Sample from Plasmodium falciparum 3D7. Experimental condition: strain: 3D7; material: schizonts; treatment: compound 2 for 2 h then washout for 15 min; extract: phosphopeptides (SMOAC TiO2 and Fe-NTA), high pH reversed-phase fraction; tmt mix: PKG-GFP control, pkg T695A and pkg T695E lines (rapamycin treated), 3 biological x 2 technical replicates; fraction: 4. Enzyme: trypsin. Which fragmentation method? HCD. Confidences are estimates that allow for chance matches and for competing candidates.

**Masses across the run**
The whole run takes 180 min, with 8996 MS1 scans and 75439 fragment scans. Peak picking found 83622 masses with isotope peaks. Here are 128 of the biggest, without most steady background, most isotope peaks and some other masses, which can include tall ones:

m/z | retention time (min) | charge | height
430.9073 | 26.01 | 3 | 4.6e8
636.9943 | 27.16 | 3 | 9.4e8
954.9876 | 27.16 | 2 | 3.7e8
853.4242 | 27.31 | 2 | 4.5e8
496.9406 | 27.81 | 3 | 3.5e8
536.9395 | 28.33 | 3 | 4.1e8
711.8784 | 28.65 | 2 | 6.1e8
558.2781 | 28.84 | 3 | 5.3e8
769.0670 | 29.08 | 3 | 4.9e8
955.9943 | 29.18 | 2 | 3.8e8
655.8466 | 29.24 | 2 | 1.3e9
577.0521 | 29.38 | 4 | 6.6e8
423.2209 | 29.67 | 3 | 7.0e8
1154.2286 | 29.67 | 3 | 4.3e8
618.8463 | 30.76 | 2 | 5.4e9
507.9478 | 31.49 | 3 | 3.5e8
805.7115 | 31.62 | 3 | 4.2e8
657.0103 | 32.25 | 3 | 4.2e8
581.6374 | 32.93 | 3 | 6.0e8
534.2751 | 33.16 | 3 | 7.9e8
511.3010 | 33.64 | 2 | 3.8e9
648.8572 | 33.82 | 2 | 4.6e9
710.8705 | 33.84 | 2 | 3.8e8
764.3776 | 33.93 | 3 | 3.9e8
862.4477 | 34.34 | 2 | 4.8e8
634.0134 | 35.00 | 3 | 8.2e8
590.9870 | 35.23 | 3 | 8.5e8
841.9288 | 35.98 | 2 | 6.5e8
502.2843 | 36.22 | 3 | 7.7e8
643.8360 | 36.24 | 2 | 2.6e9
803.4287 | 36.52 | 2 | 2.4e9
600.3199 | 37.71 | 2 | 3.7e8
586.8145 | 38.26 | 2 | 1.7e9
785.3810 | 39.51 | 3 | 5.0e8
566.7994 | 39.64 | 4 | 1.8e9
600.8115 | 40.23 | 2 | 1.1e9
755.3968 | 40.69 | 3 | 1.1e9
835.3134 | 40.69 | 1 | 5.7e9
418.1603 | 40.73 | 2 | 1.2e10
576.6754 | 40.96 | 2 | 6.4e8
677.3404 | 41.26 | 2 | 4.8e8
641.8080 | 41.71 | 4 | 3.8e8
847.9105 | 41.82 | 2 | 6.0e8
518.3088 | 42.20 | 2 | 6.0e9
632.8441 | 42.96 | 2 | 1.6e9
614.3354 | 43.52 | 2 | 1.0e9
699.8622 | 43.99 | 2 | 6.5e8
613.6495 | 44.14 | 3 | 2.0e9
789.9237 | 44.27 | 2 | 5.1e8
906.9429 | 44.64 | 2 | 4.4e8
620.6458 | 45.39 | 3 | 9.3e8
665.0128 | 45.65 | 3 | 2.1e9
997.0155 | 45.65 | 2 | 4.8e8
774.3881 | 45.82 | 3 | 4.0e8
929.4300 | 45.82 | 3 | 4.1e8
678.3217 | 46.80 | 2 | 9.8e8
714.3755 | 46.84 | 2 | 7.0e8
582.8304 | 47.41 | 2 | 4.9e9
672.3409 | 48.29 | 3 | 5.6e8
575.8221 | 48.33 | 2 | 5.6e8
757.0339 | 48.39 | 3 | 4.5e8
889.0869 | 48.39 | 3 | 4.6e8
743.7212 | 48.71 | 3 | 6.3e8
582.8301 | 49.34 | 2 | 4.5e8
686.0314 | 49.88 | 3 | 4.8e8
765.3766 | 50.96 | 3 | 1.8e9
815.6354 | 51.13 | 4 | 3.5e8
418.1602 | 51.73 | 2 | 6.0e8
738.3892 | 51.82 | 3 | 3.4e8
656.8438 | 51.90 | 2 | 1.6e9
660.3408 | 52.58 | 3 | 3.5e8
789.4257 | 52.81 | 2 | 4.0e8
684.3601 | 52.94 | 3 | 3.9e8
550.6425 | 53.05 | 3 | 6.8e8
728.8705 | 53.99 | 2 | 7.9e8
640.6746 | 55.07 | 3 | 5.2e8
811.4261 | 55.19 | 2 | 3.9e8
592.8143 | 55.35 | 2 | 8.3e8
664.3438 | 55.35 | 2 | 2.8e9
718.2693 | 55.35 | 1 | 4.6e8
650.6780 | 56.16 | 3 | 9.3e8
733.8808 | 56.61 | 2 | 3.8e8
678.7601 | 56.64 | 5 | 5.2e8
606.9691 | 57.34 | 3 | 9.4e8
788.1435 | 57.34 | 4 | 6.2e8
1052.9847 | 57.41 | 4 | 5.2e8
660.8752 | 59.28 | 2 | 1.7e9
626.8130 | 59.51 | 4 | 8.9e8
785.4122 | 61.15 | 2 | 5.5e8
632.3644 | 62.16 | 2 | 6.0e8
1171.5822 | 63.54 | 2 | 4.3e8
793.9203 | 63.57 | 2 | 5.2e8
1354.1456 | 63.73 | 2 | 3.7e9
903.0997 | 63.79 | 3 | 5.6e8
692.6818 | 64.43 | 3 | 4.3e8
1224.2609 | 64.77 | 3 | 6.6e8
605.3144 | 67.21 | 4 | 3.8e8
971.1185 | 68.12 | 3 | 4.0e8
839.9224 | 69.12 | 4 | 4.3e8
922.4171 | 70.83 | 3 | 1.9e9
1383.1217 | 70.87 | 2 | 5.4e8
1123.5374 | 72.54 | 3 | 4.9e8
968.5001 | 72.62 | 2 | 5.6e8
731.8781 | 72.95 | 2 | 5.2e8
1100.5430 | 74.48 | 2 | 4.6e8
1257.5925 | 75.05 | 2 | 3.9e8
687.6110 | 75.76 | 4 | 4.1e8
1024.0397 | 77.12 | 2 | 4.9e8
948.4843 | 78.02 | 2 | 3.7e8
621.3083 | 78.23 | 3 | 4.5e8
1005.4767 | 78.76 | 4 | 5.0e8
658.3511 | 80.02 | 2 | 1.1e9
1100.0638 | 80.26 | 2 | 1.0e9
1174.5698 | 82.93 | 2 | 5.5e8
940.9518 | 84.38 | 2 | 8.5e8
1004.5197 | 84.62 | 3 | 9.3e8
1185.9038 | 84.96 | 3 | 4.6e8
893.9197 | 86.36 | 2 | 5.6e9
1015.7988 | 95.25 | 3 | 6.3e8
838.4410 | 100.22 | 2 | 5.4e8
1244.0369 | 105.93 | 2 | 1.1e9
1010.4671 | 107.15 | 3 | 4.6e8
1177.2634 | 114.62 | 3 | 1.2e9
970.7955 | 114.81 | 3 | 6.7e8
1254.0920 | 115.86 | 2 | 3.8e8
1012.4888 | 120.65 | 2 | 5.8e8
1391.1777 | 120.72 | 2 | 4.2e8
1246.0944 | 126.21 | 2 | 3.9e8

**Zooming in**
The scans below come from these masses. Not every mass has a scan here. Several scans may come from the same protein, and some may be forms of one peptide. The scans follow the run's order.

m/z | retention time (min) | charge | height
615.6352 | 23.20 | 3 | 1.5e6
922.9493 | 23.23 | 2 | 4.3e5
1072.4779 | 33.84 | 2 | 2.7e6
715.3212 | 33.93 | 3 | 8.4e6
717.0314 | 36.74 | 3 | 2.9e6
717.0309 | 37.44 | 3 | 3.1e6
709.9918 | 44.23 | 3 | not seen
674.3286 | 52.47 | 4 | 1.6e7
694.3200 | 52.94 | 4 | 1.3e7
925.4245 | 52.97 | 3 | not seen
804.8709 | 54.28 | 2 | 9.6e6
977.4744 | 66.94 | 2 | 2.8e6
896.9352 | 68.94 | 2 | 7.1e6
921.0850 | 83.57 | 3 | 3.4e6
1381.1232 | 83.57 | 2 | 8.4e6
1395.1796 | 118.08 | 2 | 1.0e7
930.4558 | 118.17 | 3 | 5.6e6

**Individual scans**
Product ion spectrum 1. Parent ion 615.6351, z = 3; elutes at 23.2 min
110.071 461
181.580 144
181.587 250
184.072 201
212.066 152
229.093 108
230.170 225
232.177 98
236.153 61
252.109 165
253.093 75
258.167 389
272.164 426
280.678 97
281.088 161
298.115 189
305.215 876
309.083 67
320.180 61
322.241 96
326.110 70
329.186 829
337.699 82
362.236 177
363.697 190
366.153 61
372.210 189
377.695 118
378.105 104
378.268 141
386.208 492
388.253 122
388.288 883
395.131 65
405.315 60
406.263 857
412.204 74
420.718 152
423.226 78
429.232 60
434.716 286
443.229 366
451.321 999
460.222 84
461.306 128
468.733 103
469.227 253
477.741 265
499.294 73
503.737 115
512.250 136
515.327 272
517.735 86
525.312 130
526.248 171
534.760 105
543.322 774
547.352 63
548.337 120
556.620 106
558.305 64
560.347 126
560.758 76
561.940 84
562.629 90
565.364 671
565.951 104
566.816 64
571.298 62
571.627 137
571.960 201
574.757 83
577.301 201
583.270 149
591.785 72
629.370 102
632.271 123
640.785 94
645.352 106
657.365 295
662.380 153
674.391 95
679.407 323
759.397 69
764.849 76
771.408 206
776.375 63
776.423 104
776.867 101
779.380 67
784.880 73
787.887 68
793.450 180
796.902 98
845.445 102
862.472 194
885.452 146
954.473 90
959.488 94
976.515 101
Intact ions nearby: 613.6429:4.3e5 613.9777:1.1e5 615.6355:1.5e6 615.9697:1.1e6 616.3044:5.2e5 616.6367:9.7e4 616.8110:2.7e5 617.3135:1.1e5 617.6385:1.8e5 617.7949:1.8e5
Ions assigned: imm. H (110.07) | internal NN (229.09) | internal HN (252.11) | b2^2 (272.16) | intact tag (305.22) | b3-18^2 (320.18) | b3^2 (329.19) | internal HNN (366.15) | b4-17^2 (377.70) | a1 (378.27) | b4^2 (386.21) | b1 (406.26) | b5-17^2 (434.72) | b5^2 (443.23) | y1 (451.32) | b6-98^2 (477.74) | a2 (515.33) | b2-18 (525.31) | b7-98^2 (534.76) | b2 (543.32) | y2-18 (547.35) | y2-17 (548.34) | y2 (565.36) | b8-98^2 (591.79) | a3 (629.37) | b3 (657.37) | y3-17 (662.38) | y3 (679.41) | b4 (771.41) | y4-17 (776.42) | y4 (793.45) | y5-98 (862.47) | b5 (885.45) | b6-98 (954.47) | y6-98 (976.52)
Peptide matches:
1. (+304.21)-THNNNS(+79.97)NNNK(+304.21) (0.99)
Source protein: Uncharacterized protein (PF3D7_1227600, Q8I5E2)

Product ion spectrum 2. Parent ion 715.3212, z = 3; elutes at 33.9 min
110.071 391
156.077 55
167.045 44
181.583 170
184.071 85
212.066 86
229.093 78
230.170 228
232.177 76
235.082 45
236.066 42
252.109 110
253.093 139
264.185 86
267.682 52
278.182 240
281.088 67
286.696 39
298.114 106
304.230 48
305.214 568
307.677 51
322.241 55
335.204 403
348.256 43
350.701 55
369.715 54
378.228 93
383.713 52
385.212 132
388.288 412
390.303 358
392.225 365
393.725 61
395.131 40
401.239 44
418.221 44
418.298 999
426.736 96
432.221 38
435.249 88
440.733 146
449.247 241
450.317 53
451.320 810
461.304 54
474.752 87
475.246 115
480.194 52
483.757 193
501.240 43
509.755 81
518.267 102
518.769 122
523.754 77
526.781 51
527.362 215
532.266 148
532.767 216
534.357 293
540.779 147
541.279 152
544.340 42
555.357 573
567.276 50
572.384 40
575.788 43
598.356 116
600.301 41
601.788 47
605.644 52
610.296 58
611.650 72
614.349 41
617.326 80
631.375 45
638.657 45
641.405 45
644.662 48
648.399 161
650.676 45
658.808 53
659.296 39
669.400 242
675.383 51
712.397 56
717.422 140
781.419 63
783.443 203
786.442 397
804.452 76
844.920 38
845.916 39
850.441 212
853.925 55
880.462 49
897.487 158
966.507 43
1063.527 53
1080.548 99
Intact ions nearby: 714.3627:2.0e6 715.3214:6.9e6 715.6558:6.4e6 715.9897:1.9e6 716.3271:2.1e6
Ions assigned: imm. H (110.07) | internal NN (229.09) | internal HN (252.11) | b2^2 (278.18) | intact tag (305.21) | b3^2 (335.20) | b4-17^2 (383.71) | a1 (390.30) | b4^2 (392.23) | b1 (418.30) | b5-17^2 (440.73) | b5^2 (449.25) | y1 (451.32) | internal HNNN (480.19) | b6-98^2 (483.76) | a2 (527.36) | y2-64 (534.36) | b7-98^2 (540.78) | b7-98^2+i (541.28) | b2 (555.36) | y2 (598.36) | a3 (641.41) | y3-64 (648.40) | b3 (669.40) | y3 (712.40) | y4-98 (781.42) | b4 (783.44) | b5-17 (880.46) | b5 (897.49) | b6-98 (966.51) | b7-98 (1080.55)
Peptide matches:
1. (+304.21)-LHNNNS(+79.97)NSS(+79.97)NM(+15.99)K(+304.21) (0.80)
2. (+304.21)-LHNNNS(+79.97)NS(+79.97)SNM(+15.99)K(+304.21) (0.20)
Source protein: Uncharacterized protein (PF3D7_1227600, Q8I5E2)

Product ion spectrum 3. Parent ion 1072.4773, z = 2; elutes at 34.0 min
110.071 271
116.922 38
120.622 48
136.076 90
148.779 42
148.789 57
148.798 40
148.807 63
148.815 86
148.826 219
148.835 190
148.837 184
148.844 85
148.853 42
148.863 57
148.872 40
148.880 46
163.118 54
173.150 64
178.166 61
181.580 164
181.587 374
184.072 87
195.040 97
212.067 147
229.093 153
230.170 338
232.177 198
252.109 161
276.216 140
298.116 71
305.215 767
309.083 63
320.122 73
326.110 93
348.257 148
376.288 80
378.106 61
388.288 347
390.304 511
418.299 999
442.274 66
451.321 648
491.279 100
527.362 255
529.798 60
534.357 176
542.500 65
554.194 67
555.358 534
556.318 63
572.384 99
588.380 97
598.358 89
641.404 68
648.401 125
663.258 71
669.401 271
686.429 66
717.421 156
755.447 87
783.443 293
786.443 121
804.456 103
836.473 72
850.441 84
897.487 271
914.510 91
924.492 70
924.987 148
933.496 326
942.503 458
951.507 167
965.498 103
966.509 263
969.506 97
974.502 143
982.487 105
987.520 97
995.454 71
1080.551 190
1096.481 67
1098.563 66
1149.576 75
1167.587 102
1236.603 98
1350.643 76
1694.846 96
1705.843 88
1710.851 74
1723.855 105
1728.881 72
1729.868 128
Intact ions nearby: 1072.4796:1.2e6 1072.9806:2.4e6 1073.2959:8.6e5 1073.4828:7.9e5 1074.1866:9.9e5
Ions assigned: imm. H (110.07) | intact tag (305.22) | a1 (390.30) | b1 (418.30) | y1 (451.32) | a2 (527.36) | y2-64 (534.36) | b2 (555.36) | y2 (598.36) | a3 (641.40) | y3-64 (648.40) | b3 (669.40) | a4 (755.45) | b4 (783.44) | b5 (897.49) | b6-18 (966.51) | b7-18 (1080.55) | b7 (1098.56) | b8-98 (1167.59)
Peptide matches:
1. (+304.21)-LHNNNSNS(+79.97)S(+79.97)NM(+15.99)K(+304.21) (0.50)
2. (+304.21)-LHNNNS(+79.97)NSS(+79.97)NM(+15.99)K(+304.21) (0.45)
3. (+304.21)-LHNNNS(+79.97)NS(+79.97)SNM(+15.99)K(+304.21) (0.05)
Source protein: Uncharacterized protein (PF3D7_1227600, Q8I5E2)

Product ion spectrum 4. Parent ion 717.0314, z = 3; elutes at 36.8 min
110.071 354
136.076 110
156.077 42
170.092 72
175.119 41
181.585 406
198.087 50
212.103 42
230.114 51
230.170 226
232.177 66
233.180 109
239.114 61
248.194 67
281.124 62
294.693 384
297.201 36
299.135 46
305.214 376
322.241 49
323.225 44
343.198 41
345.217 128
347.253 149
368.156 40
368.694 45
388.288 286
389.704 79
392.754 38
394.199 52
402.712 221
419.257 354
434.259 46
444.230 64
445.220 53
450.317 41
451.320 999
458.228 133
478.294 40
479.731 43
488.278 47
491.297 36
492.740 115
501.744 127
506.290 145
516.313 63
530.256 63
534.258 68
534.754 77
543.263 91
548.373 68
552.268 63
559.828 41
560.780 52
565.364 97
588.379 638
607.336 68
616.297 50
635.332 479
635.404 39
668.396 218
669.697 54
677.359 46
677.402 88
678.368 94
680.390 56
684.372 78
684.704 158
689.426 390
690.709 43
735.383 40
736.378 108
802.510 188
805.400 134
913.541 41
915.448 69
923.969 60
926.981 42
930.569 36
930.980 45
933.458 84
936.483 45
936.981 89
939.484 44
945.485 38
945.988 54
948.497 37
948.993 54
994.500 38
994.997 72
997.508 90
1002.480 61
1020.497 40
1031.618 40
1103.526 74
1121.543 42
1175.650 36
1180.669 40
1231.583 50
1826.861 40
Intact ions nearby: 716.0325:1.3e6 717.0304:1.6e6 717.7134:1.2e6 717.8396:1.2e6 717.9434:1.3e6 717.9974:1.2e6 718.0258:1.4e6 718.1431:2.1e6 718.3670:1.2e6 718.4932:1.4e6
Ions assigned: imm. H (110.07) | internal TQ-18 (212.10) | internal TQ (230.11) | internal TH (239.11) | y2^2 (294.69) | intact tag (305.21) | internal TQL (343.20) | y3^2 (345.22) | y4-18^2 (392.75) | b1 (419.26) | y1 (451.32) | a2 (478.29) | b2-18 (488.28) | b2 (506.29) | y6^2 (516.31) | y7^2 (559.83) | y2 (588.38) | a3 (607.34) | b3 (635.33) | p-98^3 (684.37) | p-98^3+i (684.70) | y3 (689.43) | b4 (736.38) | y4 (802.51) | b5-98 (805.40) | y5-17 (913.54) | y5 (930.57) | b6-98 (933.46) | b7-98 (1020.50) | y6 (1031.62) | b8-98 (1121.54)
Peptide matches:
1. (+304.21)-NSETS(+79.97)QSTQLTHK(+304.21) (0.95)
Source protein: Uncharacterized protein (PF3D7_1227600, Q8I5E2)

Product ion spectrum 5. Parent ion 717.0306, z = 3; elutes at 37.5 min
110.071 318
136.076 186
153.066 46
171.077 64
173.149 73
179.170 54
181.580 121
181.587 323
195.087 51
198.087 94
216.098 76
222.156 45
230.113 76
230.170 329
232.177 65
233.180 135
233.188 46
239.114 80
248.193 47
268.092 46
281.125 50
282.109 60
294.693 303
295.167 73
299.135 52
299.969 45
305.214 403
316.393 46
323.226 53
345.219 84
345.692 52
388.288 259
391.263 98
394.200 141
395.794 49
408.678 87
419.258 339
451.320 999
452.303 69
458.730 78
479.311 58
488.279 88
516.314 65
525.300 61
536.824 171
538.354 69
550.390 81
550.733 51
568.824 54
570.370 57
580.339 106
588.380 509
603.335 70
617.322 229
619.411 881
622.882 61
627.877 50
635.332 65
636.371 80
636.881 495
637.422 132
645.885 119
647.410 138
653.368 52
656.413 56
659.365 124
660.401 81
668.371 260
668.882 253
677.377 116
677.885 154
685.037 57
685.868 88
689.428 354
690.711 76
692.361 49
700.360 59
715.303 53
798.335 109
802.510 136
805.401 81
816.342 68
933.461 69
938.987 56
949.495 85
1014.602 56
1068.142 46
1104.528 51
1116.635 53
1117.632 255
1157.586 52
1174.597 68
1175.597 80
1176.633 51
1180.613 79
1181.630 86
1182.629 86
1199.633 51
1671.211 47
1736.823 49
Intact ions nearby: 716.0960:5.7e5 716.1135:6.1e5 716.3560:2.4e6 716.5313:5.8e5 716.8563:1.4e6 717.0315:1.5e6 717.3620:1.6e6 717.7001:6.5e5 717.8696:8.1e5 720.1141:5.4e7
Same precursor as scan 4. A modification may sit on another residue here, which would move the fragments between the two sites. Shared peaks include that scan's b1, y1, y2, y2^2, y3, y3^2, y4 and y6^2.
Ions assigned: imm. H (110.07) | y2^2 (294.69) | intact tag (305.21) | y3^2 (345.22) | a1 (391.26) | b1 (419.26) | y1 (451.32) | b2-98 (488.28) | y6^2 (516.31) | y2-18 (570.37) | y2 (588.38) | b3-98 (617.32) | y3 (689.43) | b3 (715.30) | b4-18 (798.34) | y4 (802.51) | b5-98 (805.40) | b4 (816.34) | b6-98 (933.46) | y6-17 (1014.60)
Peptide matches:
1. (+304.21)-NS(+79.97)ETSQSTQLTHK(+304.21) (0.95)
Source protein: Uncharacterized protein (PF3D7_1227600, Q8I5E2)

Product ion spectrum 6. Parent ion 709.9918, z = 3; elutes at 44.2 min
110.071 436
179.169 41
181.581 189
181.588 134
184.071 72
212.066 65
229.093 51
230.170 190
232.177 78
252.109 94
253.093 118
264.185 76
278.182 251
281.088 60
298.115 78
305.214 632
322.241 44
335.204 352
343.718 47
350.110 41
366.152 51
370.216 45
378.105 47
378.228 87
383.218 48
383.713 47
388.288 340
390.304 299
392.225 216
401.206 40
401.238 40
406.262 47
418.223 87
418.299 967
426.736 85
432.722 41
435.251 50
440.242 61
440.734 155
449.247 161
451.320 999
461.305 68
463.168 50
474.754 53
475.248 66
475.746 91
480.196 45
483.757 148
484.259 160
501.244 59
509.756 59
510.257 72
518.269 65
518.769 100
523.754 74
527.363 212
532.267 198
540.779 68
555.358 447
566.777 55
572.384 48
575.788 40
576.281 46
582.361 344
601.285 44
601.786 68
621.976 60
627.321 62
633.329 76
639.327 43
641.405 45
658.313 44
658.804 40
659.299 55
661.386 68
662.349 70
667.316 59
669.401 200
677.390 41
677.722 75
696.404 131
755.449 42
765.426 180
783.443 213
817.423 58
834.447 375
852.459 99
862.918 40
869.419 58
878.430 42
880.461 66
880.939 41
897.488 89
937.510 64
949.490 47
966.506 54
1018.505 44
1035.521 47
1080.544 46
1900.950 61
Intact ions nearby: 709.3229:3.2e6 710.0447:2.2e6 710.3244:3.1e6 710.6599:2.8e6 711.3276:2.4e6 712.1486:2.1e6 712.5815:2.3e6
Ions assigned: imm. H (110.07) | internal NN (229.09) | internal HN (252.11) | b2^2 (278.18) | intact tag (305.21) | b3^2 (335.20) | internal HNN (366.15) | b4-18^2 (383.22) | b4-17^2 (383.71) | a1 (390.30) | b4^2 (392.23) | b1 (418.30) | y5-98^2 (426.74) | b5-18^2 (440.24) | b5-17^2 (440.73) | b5^2 (449.25) | y1 (451.32) | internal HNNN (480.20) | b6-98^2 (483.76) | b6-98^2+i (484.26) | a2 (527.36) | b7-98^2 (540.78) | b2 (555.36) | y2 (582.36) | a3 (641.41) | b3 (669.40) | y3 (696.40) | a4 (755.45) | b4-18 (765.43) | b4 (783.44) | y5-98 (852.46) | b5-17 (880.46) | b5 (897.49) | b6-98 (966.51) | b7-98 (1080.54)
Peptide matches:
1. (+304.21)-LHNNNS(+79.97)NSS(+79.97)NMK(+304.21) (0.98)
Source protein: Uncharacterized protein (PF3D7_1227600, Q8I5E2)

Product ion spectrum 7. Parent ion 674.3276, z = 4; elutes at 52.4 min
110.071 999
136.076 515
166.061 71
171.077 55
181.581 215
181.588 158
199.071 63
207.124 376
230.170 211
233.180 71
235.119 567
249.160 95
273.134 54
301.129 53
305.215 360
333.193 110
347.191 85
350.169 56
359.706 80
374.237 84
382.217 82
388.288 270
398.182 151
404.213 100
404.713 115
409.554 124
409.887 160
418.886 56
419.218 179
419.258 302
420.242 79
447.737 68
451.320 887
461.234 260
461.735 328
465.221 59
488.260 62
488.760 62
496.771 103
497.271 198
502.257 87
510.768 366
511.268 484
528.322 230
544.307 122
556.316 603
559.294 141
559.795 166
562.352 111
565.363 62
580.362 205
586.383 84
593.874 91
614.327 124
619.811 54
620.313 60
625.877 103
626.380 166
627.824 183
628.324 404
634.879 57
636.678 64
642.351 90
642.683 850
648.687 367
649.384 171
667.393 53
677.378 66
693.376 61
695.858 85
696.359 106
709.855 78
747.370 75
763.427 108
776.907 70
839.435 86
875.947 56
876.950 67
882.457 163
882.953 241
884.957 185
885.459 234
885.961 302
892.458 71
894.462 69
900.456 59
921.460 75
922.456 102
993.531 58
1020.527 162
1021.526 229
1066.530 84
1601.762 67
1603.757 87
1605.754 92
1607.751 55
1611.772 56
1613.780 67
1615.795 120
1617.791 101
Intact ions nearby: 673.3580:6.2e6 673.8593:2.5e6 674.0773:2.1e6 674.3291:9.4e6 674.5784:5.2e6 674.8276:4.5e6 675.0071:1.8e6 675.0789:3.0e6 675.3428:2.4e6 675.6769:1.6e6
Ions assigned: imm. H (110.07) | imm. Y (136.08) | intact tag (305.22) | b3^2 (347.19) | y4-98^2 (382.22) | internal PHY (398.18) | b4^2 (404.21) | b8^3 (418.89) | b1 (419.26) | y1 (451.32) | b5^2 (461.23) | internal HNNV (465.22) | b6-17^2 (502.26) | b6^2 (510.77) | internal PHYI (511.27) | a2 (528.32) | b2 (556.32) | b7^2 (559.29) | b7^2+i (559.80) | y2-18 (562.35) | y2 (580.36) | b8^2 (627.82) | y3-98 (649.38) | b3 (693.38) | y4-98 (763.43) | b5 (921.46) | b6 (1020.53) | y7-98 (1066.53)
Peptide matches:
1. (+304.21)-NHHNNVPHYISDTNS(+79.97)EK(+304.21) (0.85)
2. (+304.21)-NHHNNVPHYIS(+79.97)DTNSEK(+304.21) (0.10)
3. (+304.21)-NHHNNVPHYISDT(+79.97)NSEK(+304.21) (0.05)
Source protein: Uncharacterized protein (PF3D7_1227600, Q8I5E2)

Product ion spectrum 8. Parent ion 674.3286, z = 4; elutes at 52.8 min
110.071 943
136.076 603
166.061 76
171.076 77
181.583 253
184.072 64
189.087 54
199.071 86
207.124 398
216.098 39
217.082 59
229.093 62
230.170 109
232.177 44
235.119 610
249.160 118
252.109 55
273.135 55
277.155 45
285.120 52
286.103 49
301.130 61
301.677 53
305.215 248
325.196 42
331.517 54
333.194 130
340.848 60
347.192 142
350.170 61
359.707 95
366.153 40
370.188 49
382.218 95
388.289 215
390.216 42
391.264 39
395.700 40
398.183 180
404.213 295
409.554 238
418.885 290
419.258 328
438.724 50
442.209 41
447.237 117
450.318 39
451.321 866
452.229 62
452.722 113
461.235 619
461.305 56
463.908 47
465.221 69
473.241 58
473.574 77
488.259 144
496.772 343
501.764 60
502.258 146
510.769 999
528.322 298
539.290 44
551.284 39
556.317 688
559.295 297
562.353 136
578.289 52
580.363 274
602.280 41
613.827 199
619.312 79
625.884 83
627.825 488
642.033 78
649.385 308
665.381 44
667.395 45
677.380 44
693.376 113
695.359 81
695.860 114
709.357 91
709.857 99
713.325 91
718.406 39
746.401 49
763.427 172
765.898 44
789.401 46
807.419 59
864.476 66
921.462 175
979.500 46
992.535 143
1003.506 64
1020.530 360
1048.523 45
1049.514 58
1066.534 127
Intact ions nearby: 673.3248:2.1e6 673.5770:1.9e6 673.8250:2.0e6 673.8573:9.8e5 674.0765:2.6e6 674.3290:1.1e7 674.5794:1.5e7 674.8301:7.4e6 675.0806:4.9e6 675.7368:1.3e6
The same precursor as scan 7 and at about the same time. Shared peaks include that scan's b5^2, b6, b6^2, b7^2, b8^2, b8^3, y1 and y2.
Ions assigned: imm. H (110.07) | imm. Y (136.08) | internal DT-28 (189.09) | internal DT-18 (199.07) | internal PH-28 (207.12) | internal TN (216.10) | internal DT (217.08) | internal NN (229.09) | internal PH (235.12) | internal YI-28 (249.16) | internal HN (252.11) | internal HY-28 (273.14) | internal YI (277.16) | internal HY (301.13) | intact tag (305.22) | y3-98^2 (325.20) | b6^3 (340.85) | b3^2 (347.19) | internal HNN (366.15) | y4-98^2 (382.22) | a1 (391.26) | b4-17^2 (395.70) | internal PHY (398.18) | b4^2 (404.21) | b8^3 (418.89) | b1 (419.26) | y1 (451.32) | b5-18^2 (452.23) | b5-17^2 (452.72) | b5^2 (461.24) | internal HNNV (465.22) | b9^3 (473.24) | b9^3+i (473.57) | b6-18^2 (501.76) | b6-17^2 (502.26) | b6^2 (510.77) | a2 (528.32) | b2-17 (539.29) | b2 (556.32) | b7^2 (559.30) | y2-18 (562.35) | b12^3 (578.29) | y2 (580.36) | b8-17^2 (619.31) | b8^2 (627.83) | y3-98 (649.39) | a3 (665.38) | b3 (693.38) | b9^2 (709.36) | b9^2+i (709.86) | internal PHYISD (713.33) | y4-98 (763.43) | b10^2 (765.90) | b4-18 (789.40) | b4 (807.42) | y5-98 (864.48) | b5 (921.46) | y6-98 (979.50) | a6 (992.54) | b6-17 (1003.51) | b6 (1020.53) | y7-98 (1066.53)
Peptide matches:
1. (+304.21)-NHHNNVPHYISDTNS(+79.97)EK(+304.21) (0.98)
Source protein: Uncharacterized protein (PF3D7_1227600, Q8I5E2)

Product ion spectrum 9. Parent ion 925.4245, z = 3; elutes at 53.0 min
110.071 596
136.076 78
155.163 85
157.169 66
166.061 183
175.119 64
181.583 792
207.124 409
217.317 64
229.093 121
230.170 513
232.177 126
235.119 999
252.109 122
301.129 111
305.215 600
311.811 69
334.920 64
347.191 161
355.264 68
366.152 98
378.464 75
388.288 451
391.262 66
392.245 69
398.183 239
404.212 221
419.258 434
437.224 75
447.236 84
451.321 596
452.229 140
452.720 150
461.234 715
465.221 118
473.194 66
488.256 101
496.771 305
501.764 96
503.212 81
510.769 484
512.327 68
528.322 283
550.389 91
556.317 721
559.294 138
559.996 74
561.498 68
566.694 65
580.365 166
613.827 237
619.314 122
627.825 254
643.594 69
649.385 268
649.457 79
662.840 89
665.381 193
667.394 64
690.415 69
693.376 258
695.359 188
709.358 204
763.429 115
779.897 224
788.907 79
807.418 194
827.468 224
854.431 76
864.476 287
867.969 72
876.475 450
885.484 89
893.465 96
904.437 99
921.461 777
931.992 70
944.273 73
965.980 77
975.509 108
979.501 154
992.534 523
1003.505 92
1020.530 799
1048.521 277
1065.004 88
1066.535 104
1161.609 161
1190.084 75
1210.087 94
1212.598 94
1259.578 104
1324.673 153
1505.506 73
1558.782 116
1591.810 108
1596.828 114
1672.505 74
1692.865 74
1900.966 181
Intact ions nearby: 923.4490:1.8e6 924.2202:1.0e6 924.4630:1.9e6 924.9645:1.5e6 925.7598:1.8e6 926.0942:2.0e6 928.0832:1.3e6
Against scan 8, this peptide measures about 79.97 Da heavier. The peaks in common include scan 8's b5^2, b6, b6^2, b7^2, b8^2, b9^2, y1 and y2.
Ions assigned: imm. H (110.07) | imm. Y (136.08) | internal PH-28 (207.12) | internal NN (229.09) | internal PH (235.12) | internal HN (252.11) | internal HY (301.13) | intact tag (305.22) | b3^2 (347.19) | internal HNN (366.15) | a1 (391.26) | internal PHY (398.18) | b4^2 (404.21) | b1 (419.26) | y1 (451.32) | b5-18^2 (452.23) | b5-17^2 (452.72) | b5^2 (461.23) | internal HNNV (465.22) | b6-18^2 (501.76) | internal HHNN (503.21) | b6^2 (510.77) | a2 (528.32) | b2 (556.32) | b7^2 (559.29) | y2 (580.37) | b8-17^2 (619.31) | b8^2 (627.83) | y3-98 (649.39) | a3 (665.38) | b3 (693.38) | b9^2 (709.36) | y4-98 (763.43) | b4 (807.42) | y5-98 (864.48) | a5 (893.47) | b5-17 (904.44) | b5 (921.46) | y6-98 (979.50) | a6 (992.53) | b6-17 (1003.51) | b6 (1020.53) | y8-98 (1259.58)
Peptide matches:
1. (+304.21)-NHHNNVPHYIS(+79.97)DTNS(+79.97)EK(+304.21) (0.70)
2. (+304.21)-NHHNNVPHYIS(+79.97)DT(+79.97)NSEK(+304.21) (0.25)
Source protein: Uncharacterized protein (PF3D7_1227600, Q8I5E2)

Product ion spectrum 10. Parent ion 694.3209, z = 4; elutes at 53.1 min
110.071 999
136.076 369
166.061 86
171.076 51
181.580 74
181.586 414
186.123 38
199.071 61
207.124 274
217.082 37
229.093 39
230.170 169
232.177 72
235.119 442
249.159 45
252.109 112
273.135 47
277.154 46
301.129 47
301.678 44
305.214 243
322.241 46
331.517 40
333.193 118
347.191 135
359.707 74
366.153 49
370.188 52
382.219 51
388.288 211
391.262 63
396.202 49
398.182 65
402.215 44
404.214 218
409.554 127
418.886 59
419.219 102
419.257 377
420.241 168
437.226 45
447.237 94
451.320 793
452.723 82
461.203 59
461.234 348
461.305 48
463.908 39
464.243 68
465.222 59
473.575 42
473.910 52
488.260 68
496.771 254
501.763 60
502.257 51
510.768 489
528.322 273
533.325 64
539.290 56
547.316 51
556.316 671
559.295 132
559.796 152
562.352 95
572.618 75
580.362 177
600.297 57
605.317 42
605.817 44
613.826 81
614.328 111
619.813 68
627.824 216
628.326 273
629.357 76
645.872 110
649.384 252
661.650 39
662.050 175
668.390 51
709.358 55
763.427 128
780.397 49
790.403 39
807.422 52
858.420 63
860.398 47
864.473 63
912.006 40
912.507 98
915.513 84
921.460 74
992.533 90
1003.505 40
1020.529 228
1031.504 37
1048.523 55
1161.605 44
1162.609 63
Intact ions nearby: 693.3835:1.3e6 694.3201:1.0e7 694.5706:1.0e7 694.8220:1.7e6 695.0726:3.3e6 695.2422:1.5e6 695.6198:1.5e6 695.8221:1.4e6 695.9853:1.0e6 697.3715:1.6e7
Compared with scan 8, this peptide measures about 79.97 Da heavier. Shared peaks include scan 8's b6, b6^2, b7^2, b8^2, b8^3, b9^2, y1 and y2.
Ions assigned: imm. H (110.07) | imm. Y (136.08) | internal DT-18 (199.07) | internal PH-28 (207.12) | internal DT (217.08) | internal NN (229.09) | internal PH (235.12) | internal YI-28 (249.16) | internal HN (252.11) | internal HY-28 (273.14) | internal YI (277.15) | internal HY (301.13) | intact tag (305.21) | b3^2 (347.19) | internal HNN (366.15) | y4-98^2 (382.22) | a1 (391.26) | internal PHY (398.18) | b4^2 (404.21) | b8^3 (418.89) | b1 (419.26) | y1 (451.32) | b5-17^2 (452.72) | b5^2 (461.23) | internal HNNV (465.22) | b6-18^2 (501.76) | b6-17^2 (502.26) | b6^2 (510.77) | a2 (528.32) | b2-17 (539.29) | b2 (556.32) | b7^2 (559.30) | b7^2+i (559.80) | y2-18 (562.35) | y2 (580.36) | b8^2 (627.82) | b8^2+i (628.33) | y3-98 (649.38) | b9^2 (709.36) | y4-98 (763.43) | b4 (807.42) | y5-98 (864.47) | b5 (921.46) | a6 (992.53) | b6-17 (1003.51) | b6 (1020.53)
Peptide matches:
1. (+304.21)-NHHNNVPHYIS(+79.97)DTNS(+79.97)EK(+304.21) (0.90)
2. (+304.21)-NHHNNVPHYISDT(+79.97)NS(+79.97)EK(+304.21) (0.05)
Source protein: Uncharacterized protein (PF3D7_1227600, Q8I5E2)

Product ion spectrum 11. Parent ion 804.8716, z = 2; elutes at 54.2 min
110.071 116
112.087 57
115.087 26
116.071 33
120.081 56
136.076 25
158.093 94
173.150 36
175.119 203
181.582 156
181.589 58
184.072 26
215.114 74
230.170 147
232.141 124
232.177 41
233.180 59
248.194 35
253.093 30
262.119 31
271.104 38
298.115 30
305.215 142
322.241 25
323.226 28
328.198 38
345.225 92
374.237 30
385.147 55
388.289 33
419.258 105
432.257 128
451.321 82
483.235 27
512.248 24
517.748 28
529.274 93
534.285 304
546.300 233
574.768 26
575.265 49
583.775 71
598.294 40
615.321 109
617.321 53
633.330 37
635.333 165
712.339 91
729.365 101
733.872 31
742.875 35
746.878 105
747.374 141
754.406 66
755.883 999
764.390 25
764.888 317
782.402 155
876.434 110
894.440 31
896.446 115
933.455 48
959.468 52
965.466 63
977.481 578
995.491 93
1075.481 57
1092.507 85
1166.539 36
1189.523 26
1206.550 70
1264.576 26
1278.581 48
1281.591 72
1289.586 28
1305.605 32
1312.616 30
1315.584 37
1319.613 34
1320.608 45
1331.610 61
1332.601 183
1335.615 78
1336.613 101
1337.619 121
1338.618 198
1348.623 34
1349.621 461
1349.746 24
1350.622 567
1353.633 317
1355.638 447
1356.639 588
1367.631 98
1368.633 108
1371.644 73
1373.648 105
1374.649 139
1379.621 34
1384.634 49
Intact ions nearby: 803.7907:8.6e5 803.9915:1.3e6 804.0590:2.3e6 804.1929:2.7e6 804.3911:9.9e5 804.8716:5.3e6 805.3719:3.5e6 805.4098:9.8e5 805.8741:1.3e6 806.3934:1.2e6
Ions assigned: imm. R-17 (112.09) | imm. F (120.08) | y1-17 (158.09) | y1 (175.12) | y2-17 (215.11) | y2 (232.14) | intact tag (305.22) | y3-17 (328.20) | y3 (345.23) | b1 (419.26) | y4 (432.26) | y5-17 (529.27) | b2 (534.29) | y5 (546.30) | y6-98 (615.32) | b3-18 (617.32) | b3 (635.33) | y7-98 (729.37) | a4 (754.41) | p-98^2 (755.88) | b4-18 (764.39) | b4 (782.40) | y8-98 (876.43) | b5 (896.45) | b6-98 (965.47) | y9-98 (977.48) | y10-98 (1092.51) | b8-98 (1166.54)
Peptide matches:
1. (+304.21)-NDTFNS(+79.97)NSLGR (0.99)
Source protein: Uncharacterized protein (PF3D7_1227600, Q8I5E2)

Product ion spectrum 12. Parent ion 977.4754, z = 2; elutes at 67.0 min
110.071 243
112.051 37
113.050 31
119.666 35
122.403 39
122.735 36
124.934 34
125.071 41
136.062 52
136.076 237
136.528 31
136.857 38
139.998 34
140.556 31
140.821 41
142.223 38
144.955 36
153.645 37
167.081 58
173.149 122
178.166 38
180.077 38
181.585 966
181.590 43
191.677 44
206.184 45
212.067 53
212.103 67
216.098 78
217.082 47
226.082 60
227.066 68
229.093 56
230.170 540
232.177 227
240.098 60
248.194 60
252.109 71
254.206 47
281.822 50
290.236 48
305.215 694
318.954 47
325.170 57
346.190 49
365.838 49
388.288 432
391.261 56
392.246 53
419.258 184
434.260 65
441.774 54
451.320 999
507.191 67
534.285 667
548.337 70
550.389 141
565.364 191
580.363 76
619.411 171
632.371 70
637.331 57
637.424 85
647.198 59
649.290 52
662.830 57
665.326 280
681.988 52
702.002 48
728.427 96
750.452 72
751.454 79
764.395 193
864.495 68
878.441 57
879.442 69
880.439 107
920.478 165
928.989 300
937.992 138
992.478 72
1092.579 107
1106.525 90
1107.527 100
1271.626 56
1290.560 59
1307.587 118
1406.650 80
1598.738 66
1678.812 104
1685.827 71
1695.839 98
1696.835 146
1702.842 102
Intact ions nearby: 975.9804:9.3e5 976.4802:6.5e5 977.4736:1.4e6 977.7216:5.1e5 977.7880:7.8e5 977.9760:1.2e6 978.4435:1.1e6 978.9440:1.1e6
Ions assigned: intact tag (305.22) | a1 (391.26) | b1 (419.26) | y1 (451.32) | b2 (534.29) | y2 (550.39) | y3-98 (619.41) | a3 (637.33) | b3 (665.33) | y4-98 (750.45) | b4 (764.40) | y5-98 (864.50) | b5 (878.44) | b6 (992.48) | y7-98 (1092.58) | b7 (1106.53) | b7+i (1107.53) | y8-18 (1271.63)
Peptide matches:
1. (+304.21)-NDMVNNNMS(+79.97)VK(+304.21) (0.99)
Source protein: Uncharacterized protein (PF3D7_1227600, Q8I5E2)

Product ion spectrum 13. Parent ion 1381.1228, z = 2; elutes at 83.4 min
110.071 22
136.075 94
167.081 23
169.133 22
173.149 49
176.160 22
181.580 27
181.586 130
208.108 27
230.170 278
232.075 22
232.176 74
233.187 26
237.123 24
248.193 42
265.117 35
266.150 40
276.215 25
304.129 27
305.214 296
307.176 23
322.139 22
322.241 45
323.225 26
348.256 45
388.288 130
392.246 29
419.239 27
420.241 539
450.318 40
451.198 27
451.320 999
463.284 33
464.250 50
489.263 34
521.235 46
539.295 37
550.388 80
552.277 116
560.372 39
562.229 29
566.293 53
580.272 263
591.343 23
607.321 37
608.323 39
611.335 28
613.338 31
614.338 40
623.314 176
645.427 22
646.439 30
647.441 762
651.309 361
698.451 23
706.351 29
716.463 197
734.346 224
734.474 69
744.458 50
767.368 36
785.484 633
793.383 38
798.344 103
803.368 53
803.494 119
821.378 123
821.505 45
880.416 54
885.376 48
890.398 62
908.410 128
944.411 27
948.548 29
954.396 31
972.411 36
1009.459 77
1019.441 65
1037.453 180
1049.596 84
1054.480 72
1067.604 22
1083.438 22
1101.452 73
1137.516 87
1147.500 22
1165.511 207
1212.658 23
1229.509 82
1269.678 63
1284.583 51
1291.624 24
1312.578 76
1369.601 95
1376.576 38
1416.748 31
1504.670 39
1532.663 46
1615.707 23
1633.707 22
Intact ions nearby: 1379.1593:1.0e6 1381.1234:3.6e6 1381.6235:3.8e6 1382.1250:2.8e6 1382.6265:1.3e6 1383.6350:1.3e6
Ions assigned: imm. Y (136.08) | internal C(+57.02)A (232.08) | intact tag (305.21) | a1 (392.25) | b1 (420.24) | y1 (451.32) | y2 (550.39) | a2 (552.28) | b2 (580.27) | a3 (623.31) | y3 (647.44) | b3 (651.31) | y4-18 (716.46) | b4-64 (734.35) | y4 (734.47) | b4 (798.34) | y5-18 (803.49) | b5-64 (821.38) | y5 (821.51) | b5 (885.38) | b6-64 (908.41) | a6 (944.41) | b6-18 (954.40) | b6 (972.41) | b7-64 (1037.45) | y7-98 (1067.60) | b7-18 (1083.44) | b7 (1101.45) | b8-64 (1165.51) | b8 (1229.51) | b9-64 (1312.58) | b10-64 (1369.60) | b9 (1376.58) | b11-64 (1532.66)
Peptide matches:
1. (+304.21)-DC(+57.02)AM(+15.99)SSEQFGYT(+79.97)YSSPVK(+304.21) (0.80)
2. (+304.21)-DC(+57.02)AM(+15.99)SSEQFGYTYS(+79.97)SPVK(+304.21) (0.10)
3. (+304.21)-DC(+57.02)AM(+15.99)SSEQFGYTYSS(+79.97)PVK(+304.21) (0.05)
Source protein: Uncharacterized protein (PF3D7_1227600, Q8I5E2)

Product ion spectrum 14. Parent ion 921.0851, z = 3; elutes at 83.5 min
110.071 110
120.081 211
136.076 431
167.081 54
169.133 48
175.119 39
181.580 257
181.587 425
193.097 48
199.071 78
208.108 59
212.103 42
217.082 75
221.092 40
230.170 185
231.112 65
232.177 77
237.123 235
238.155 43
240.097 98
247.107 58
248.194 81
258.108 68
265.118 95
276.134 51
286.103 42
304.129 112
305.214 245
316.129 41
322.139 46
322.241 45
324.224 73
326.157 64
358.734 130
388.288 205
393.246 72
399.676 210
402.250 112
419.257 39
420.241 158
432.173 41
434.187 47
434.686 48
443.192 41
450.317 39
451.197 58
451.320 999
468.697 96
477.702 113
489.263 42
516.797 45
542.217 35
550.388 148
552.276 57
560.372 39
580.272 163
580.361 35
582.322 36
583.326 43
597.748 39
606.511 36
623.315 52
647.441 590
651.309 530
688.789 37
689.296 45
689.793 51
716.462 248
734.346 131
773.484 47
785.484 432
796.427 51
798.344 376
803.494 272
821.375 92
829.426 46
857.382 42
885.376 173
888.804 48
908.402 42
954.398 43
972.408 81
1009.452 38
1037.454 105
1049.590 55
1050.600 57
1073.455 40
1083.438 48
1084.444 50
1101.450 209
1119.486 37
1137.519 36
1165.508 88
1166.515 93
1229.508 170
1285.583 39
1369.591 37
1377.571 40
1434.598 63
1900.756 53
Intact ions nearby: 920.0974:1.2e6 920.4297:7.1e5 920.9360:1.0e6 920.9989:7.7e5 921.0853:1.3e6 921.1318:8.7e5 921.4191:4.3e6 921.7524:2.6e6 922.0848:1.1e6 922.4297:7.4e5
Ions assigned: imm. F (120.08) | imm. Y (136.08) | internal GY-28 (193.10) | internal SE-18 (199.07) | internal SE (217.08) | internal GY (221.09) | internal YT-28 (237.12) | internal EQ-18 (240.10) | internal YT-18 (247.11) | internal EQ (258.11) | internal YT (265.12) | internal QF (276.13) | internal GYT-18 (304.13) | intact tag (305.21) | internal GYT (322.14) | y3^2 (324.22) | y4-98^2 (358.73) | y5-98^2 (402.25) | b1 (420.24) | internal SSEQ (432.17) | y1 (451.32) | y2 (550.39) | a2 (552.28) | b2 (580.27) | a3 (623.32) | y3 (647.44) | b3 (651.31) | y4-98 (716.46) | b4-64 (734.35) | y4-18 (796.43) | b4 (798.34) | y5-98 (803.49) | b5-64 (821.38) | a5 (857.38) | b5 (885.38) | b6-18 (954.40) | b6 (972.41) | b7-64 (1037.45) | a7 (1073.46) | b7-18 (1083.44) | b7-18+i (1084.44) | b7 (1101.45) | b8-64 (1165.51) | b8-64+i (1166.52) | b8 (1229.51)
Peptide matches:
1. (+304.21)-DC(+57.02)AM(+15.99)SSEQFGYTYSS(+79.97)PVK(+304.21) (0.99)
Source protein: Uncharacterized protein (PF3D7_1227600, Q8I5E2)

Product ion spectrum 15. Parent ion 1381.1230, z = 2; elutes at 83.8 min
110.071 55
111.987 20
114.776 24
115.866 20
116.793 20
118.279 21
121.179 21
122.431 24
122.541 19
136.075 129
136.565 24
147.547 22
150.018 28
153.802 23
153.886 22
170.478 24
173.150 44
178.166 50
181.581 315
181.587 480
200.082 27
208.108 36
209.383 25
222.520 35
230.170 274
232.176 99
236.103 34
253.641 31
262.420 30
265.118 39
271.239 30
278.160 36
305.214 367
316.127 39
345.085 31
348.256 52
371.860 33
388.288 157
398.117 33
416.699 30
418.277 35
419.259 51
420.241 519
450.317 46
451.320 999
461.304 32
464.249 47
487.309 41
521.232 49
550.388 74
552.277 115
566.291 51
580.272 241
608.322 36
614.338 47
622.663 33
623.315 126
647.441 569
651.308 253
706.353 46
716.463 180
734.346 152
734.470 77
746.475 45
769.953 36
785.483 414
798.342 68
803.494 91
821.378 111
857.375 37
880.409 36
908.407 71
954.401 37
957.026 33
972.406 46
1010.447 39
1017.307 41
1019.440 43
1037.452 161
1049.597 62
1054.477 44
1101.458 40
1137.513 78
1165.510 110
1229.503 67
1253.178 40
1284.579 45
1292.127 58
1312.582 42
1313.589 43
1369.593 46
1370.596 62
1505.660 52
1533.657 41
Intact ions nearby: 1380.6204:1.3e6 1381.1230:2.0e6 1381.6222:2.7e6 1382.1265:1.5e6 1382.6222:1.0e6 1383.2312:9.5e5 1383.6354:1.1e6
Ions assigned: imm. Y (136.08) | internal YT (265.12) | intact tag (305.21) | b1 (420.24) | y1 (451.32) | y2 (550.39) | a2 (552.28) | b2 (580.27) | a3 (623.32) | y3 (647.44) | b3 (651.31) | y4-18 (716.46) | b4-64 (734.35) | y4 (734.47) | b4 (798.34) | y5-98 (803.49) | b5-64 (821.38) | b6-64 (908.41) | b6-18 (954.40) | b6 (972.41) | b7-64 (1037.45) | b7 (1101.46) | b8-64 (1165.51) | b8 (1229.50) | b9-64 (1312.58) | b9-64+i (1313.59) | b10-64 (1369.59) | b10-64+i (1370.60)
Peptide matches:
1. (+304.21)-DC(+57.02)AM(+15.99)SSEQFGYTYS(+79.97)SPVK(+304.21) (0.45)
2. (+304.21)-DC(+57.02)AM(+15.99)SSEQFGYTYSS(+79.97)PVK(+304.21) (0.45)
Source protein: Uncharacterized protein (PF3D7_1227600, Q8I5E2)

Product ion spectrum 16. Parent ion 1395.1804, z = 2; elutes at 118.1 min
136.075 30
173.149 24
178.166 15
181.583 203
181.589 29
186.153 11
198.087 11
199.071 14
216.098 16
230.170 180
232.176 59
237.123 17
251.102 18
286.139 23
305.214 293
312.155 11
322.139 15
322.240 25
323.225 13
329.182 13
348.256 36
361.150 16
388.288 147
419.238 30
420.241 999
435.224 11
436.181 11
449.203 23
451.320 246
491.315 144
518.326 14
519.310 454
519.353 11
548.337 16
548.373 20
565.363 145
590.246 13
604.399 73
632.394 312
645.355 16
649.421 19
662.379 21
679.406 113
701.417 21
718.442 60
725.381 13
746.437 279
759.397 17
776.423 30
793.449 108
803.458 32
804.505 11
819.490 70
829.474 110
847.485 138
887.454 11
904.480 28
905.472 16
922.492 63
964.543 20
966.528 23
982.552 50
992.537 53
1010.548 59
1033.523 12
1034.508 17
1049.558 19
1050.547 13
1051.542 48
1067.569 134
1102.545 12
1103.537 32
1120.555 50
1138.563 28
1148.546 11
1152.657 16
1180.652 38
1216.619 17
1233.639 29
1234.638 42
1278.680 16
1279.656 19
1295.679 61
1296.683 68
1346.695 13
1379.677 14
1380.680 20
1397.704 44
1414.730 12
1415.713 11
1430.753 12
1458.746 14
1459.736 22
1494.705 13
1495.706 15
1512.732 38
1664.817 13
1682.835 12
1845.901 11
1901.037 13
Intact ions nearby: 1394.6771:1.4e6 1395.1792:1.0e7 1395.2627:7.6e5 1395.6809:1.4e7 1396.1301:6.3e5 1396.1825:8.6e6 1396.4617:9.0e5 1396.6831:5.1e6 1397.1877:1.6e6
Ions assigned: imm. Y (136.08) | internal NT-18 (198.09) | internal NT (216.10) | internal GID (286.14) | intact tag (305.21) | internal TYG (322.14) | internal LNT (329.18) | b1 (420.24) | internal TYGI (435.22) | internal NTYG (436.18) | internal YGID (449.20) | y1 (451.32) | a2 (491.32) | b2 (519.31) | y2-17 (548.34) | y2 (565.36) | a3 (604.40) | b3 (632.39) | y3-17 (662.38) | y3 (679.41) | a4 (718.44) | b4 (746.44) | y4-17 (776.42) | y4 (793.45) | a5 (819.49) | b5-18 (829.47) | b5 (847.49) | y5-18 (904.48) | y5-17 (905.47) | y5 (922.49) | a6 (982.55) | b6-18 (992.54) | b6 (1010.55) | y6-18 (1033.52) | y6-17 (1034.51) | b7-18 (1049.56) | b7-17 (1050.55) | y6 (1051.54) | b7 (1067.57) | y7-98 (1120.56) | a8 (1152.66) | b8 (1180.65) | y8-98 (1233.64) | y8-98+i (1234.64) | b9 (1295.68) | b9+i (1296.68) | a10 (1430.75) | b10 (1458.75)
Peptide matches:
1. (+304.21)-DVLNTYGIDYLS(+79.97)EENNNK(+304.21) (0.95)
Source protein: Uncharacterized protein (PF3D7_1227600, Q8I5E2)

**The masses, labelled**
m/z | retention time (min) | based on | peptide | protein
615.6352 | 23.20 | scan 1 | (+304.21)-THNNNS(+79.97)NNNK(+304.21) | Uncharacterized protein (Q8I5E2)
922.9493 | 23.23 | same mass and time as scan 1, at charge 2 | (+304.21)-THNNNS(+79.97)NNNK(+304.21) | Uncharacterized protein (Q8I5E2)
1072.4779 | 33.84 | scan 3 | (+304.21)-LHNNNSNS(+79.97)S(+79.97)NM(+15.99)K(+304.21) (site uncertain) | Uncharacterized protein (Q8I5E2)
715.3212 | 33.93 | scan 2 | (+304.21)-LHNNNS(+79.97)NSS(+79.97)NM(+15.99)K(+304.21) (site uncertain) | Uncharacterized protein (Q8I5E2)
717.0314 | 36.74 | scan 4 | (+304.21)-NSETS(+79.97)QSTQLTHK(+304.21) | Uncharacterized protein (Q8I5E2)
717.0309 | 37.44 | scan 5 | (+304.21)-NS(+79.97)ETSQSTQLTHK(+304.21) | Uncharacterized protein (Q8I5E2)
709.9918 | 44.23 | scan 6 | (+304.21)-LHNNNS(+79.97)NSS(+79.97)NMK(+304.21) | Uncharacterized protein (Q8I5E2)
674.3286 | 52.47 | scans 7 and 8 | (+304.21)-NHHNNVPHYISDTNS(+79.97)EK(+304.21) | Uncharacterized protein (Q8I5E2)
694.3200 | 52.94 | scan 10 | (+304.21)-NHHNNVPHYIS(+79.97)DTNS(+79.97)EK(+304.21) (site uncertain) | Uncharacterized protein (Q8I5E2)
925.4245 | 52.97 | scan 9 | (+304.21)-NHHNNVPHYIS(+79.97)DTNS(+79.97)EK(+304.21) (site uncertain) | Uncharacterized protein (Q8I5E2)
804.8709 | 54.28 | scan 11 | (+304.21)-NDTFNS(+79.97)NSLGR | Uncharacterized protein (Q8I5E2)
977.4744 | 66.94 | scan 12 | (+304.21)-NDMVNNNMS(+79.97)VK(+304.21) | Uncharacterized protein (Q8I5E2)
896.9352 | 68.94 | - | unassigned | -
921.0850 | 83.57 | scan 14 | (+304.21)-DC(+57.02)AM(+15.99)SSEQFGYTYSS(+79.97)PVK(+304.21) | Uncharacterized protein (Q8I5E2)
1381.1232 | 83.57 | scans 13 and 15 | (+304.21)-DC(+57.02)AM(+15.99)SSEQFGYT(+79.97)YSSPVK(+304.21) (site uncertain) | Uncharacterized protein (Q8I5E2)
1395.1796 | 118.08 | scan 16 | (+304.21)-DVLNTYGIDYLS(+79.97)EENNNK(+304.21) | Uncharacterized protein (Q8I5E2)
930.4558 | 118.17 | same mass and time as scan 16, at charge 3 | (+304.21)-DVLNTYGIDYLS(+79.97)EENNNK(+304.21) | Uncharacterized protein (Q8I5E2)

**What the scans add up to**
- Scans 1, 2, 3, 4, 5, 6, 7, 8, 9, 10, 11, 12, 13, 14, 15 and 16: 8 peptides of Uncharacterized protein (PF3D7_1227600, Q8I5E2). These scans cover residues 40-52, 182-191, 199-210, 245-262, 445-455, 502-512, 589-605 and 618-635 of its 1115 residues.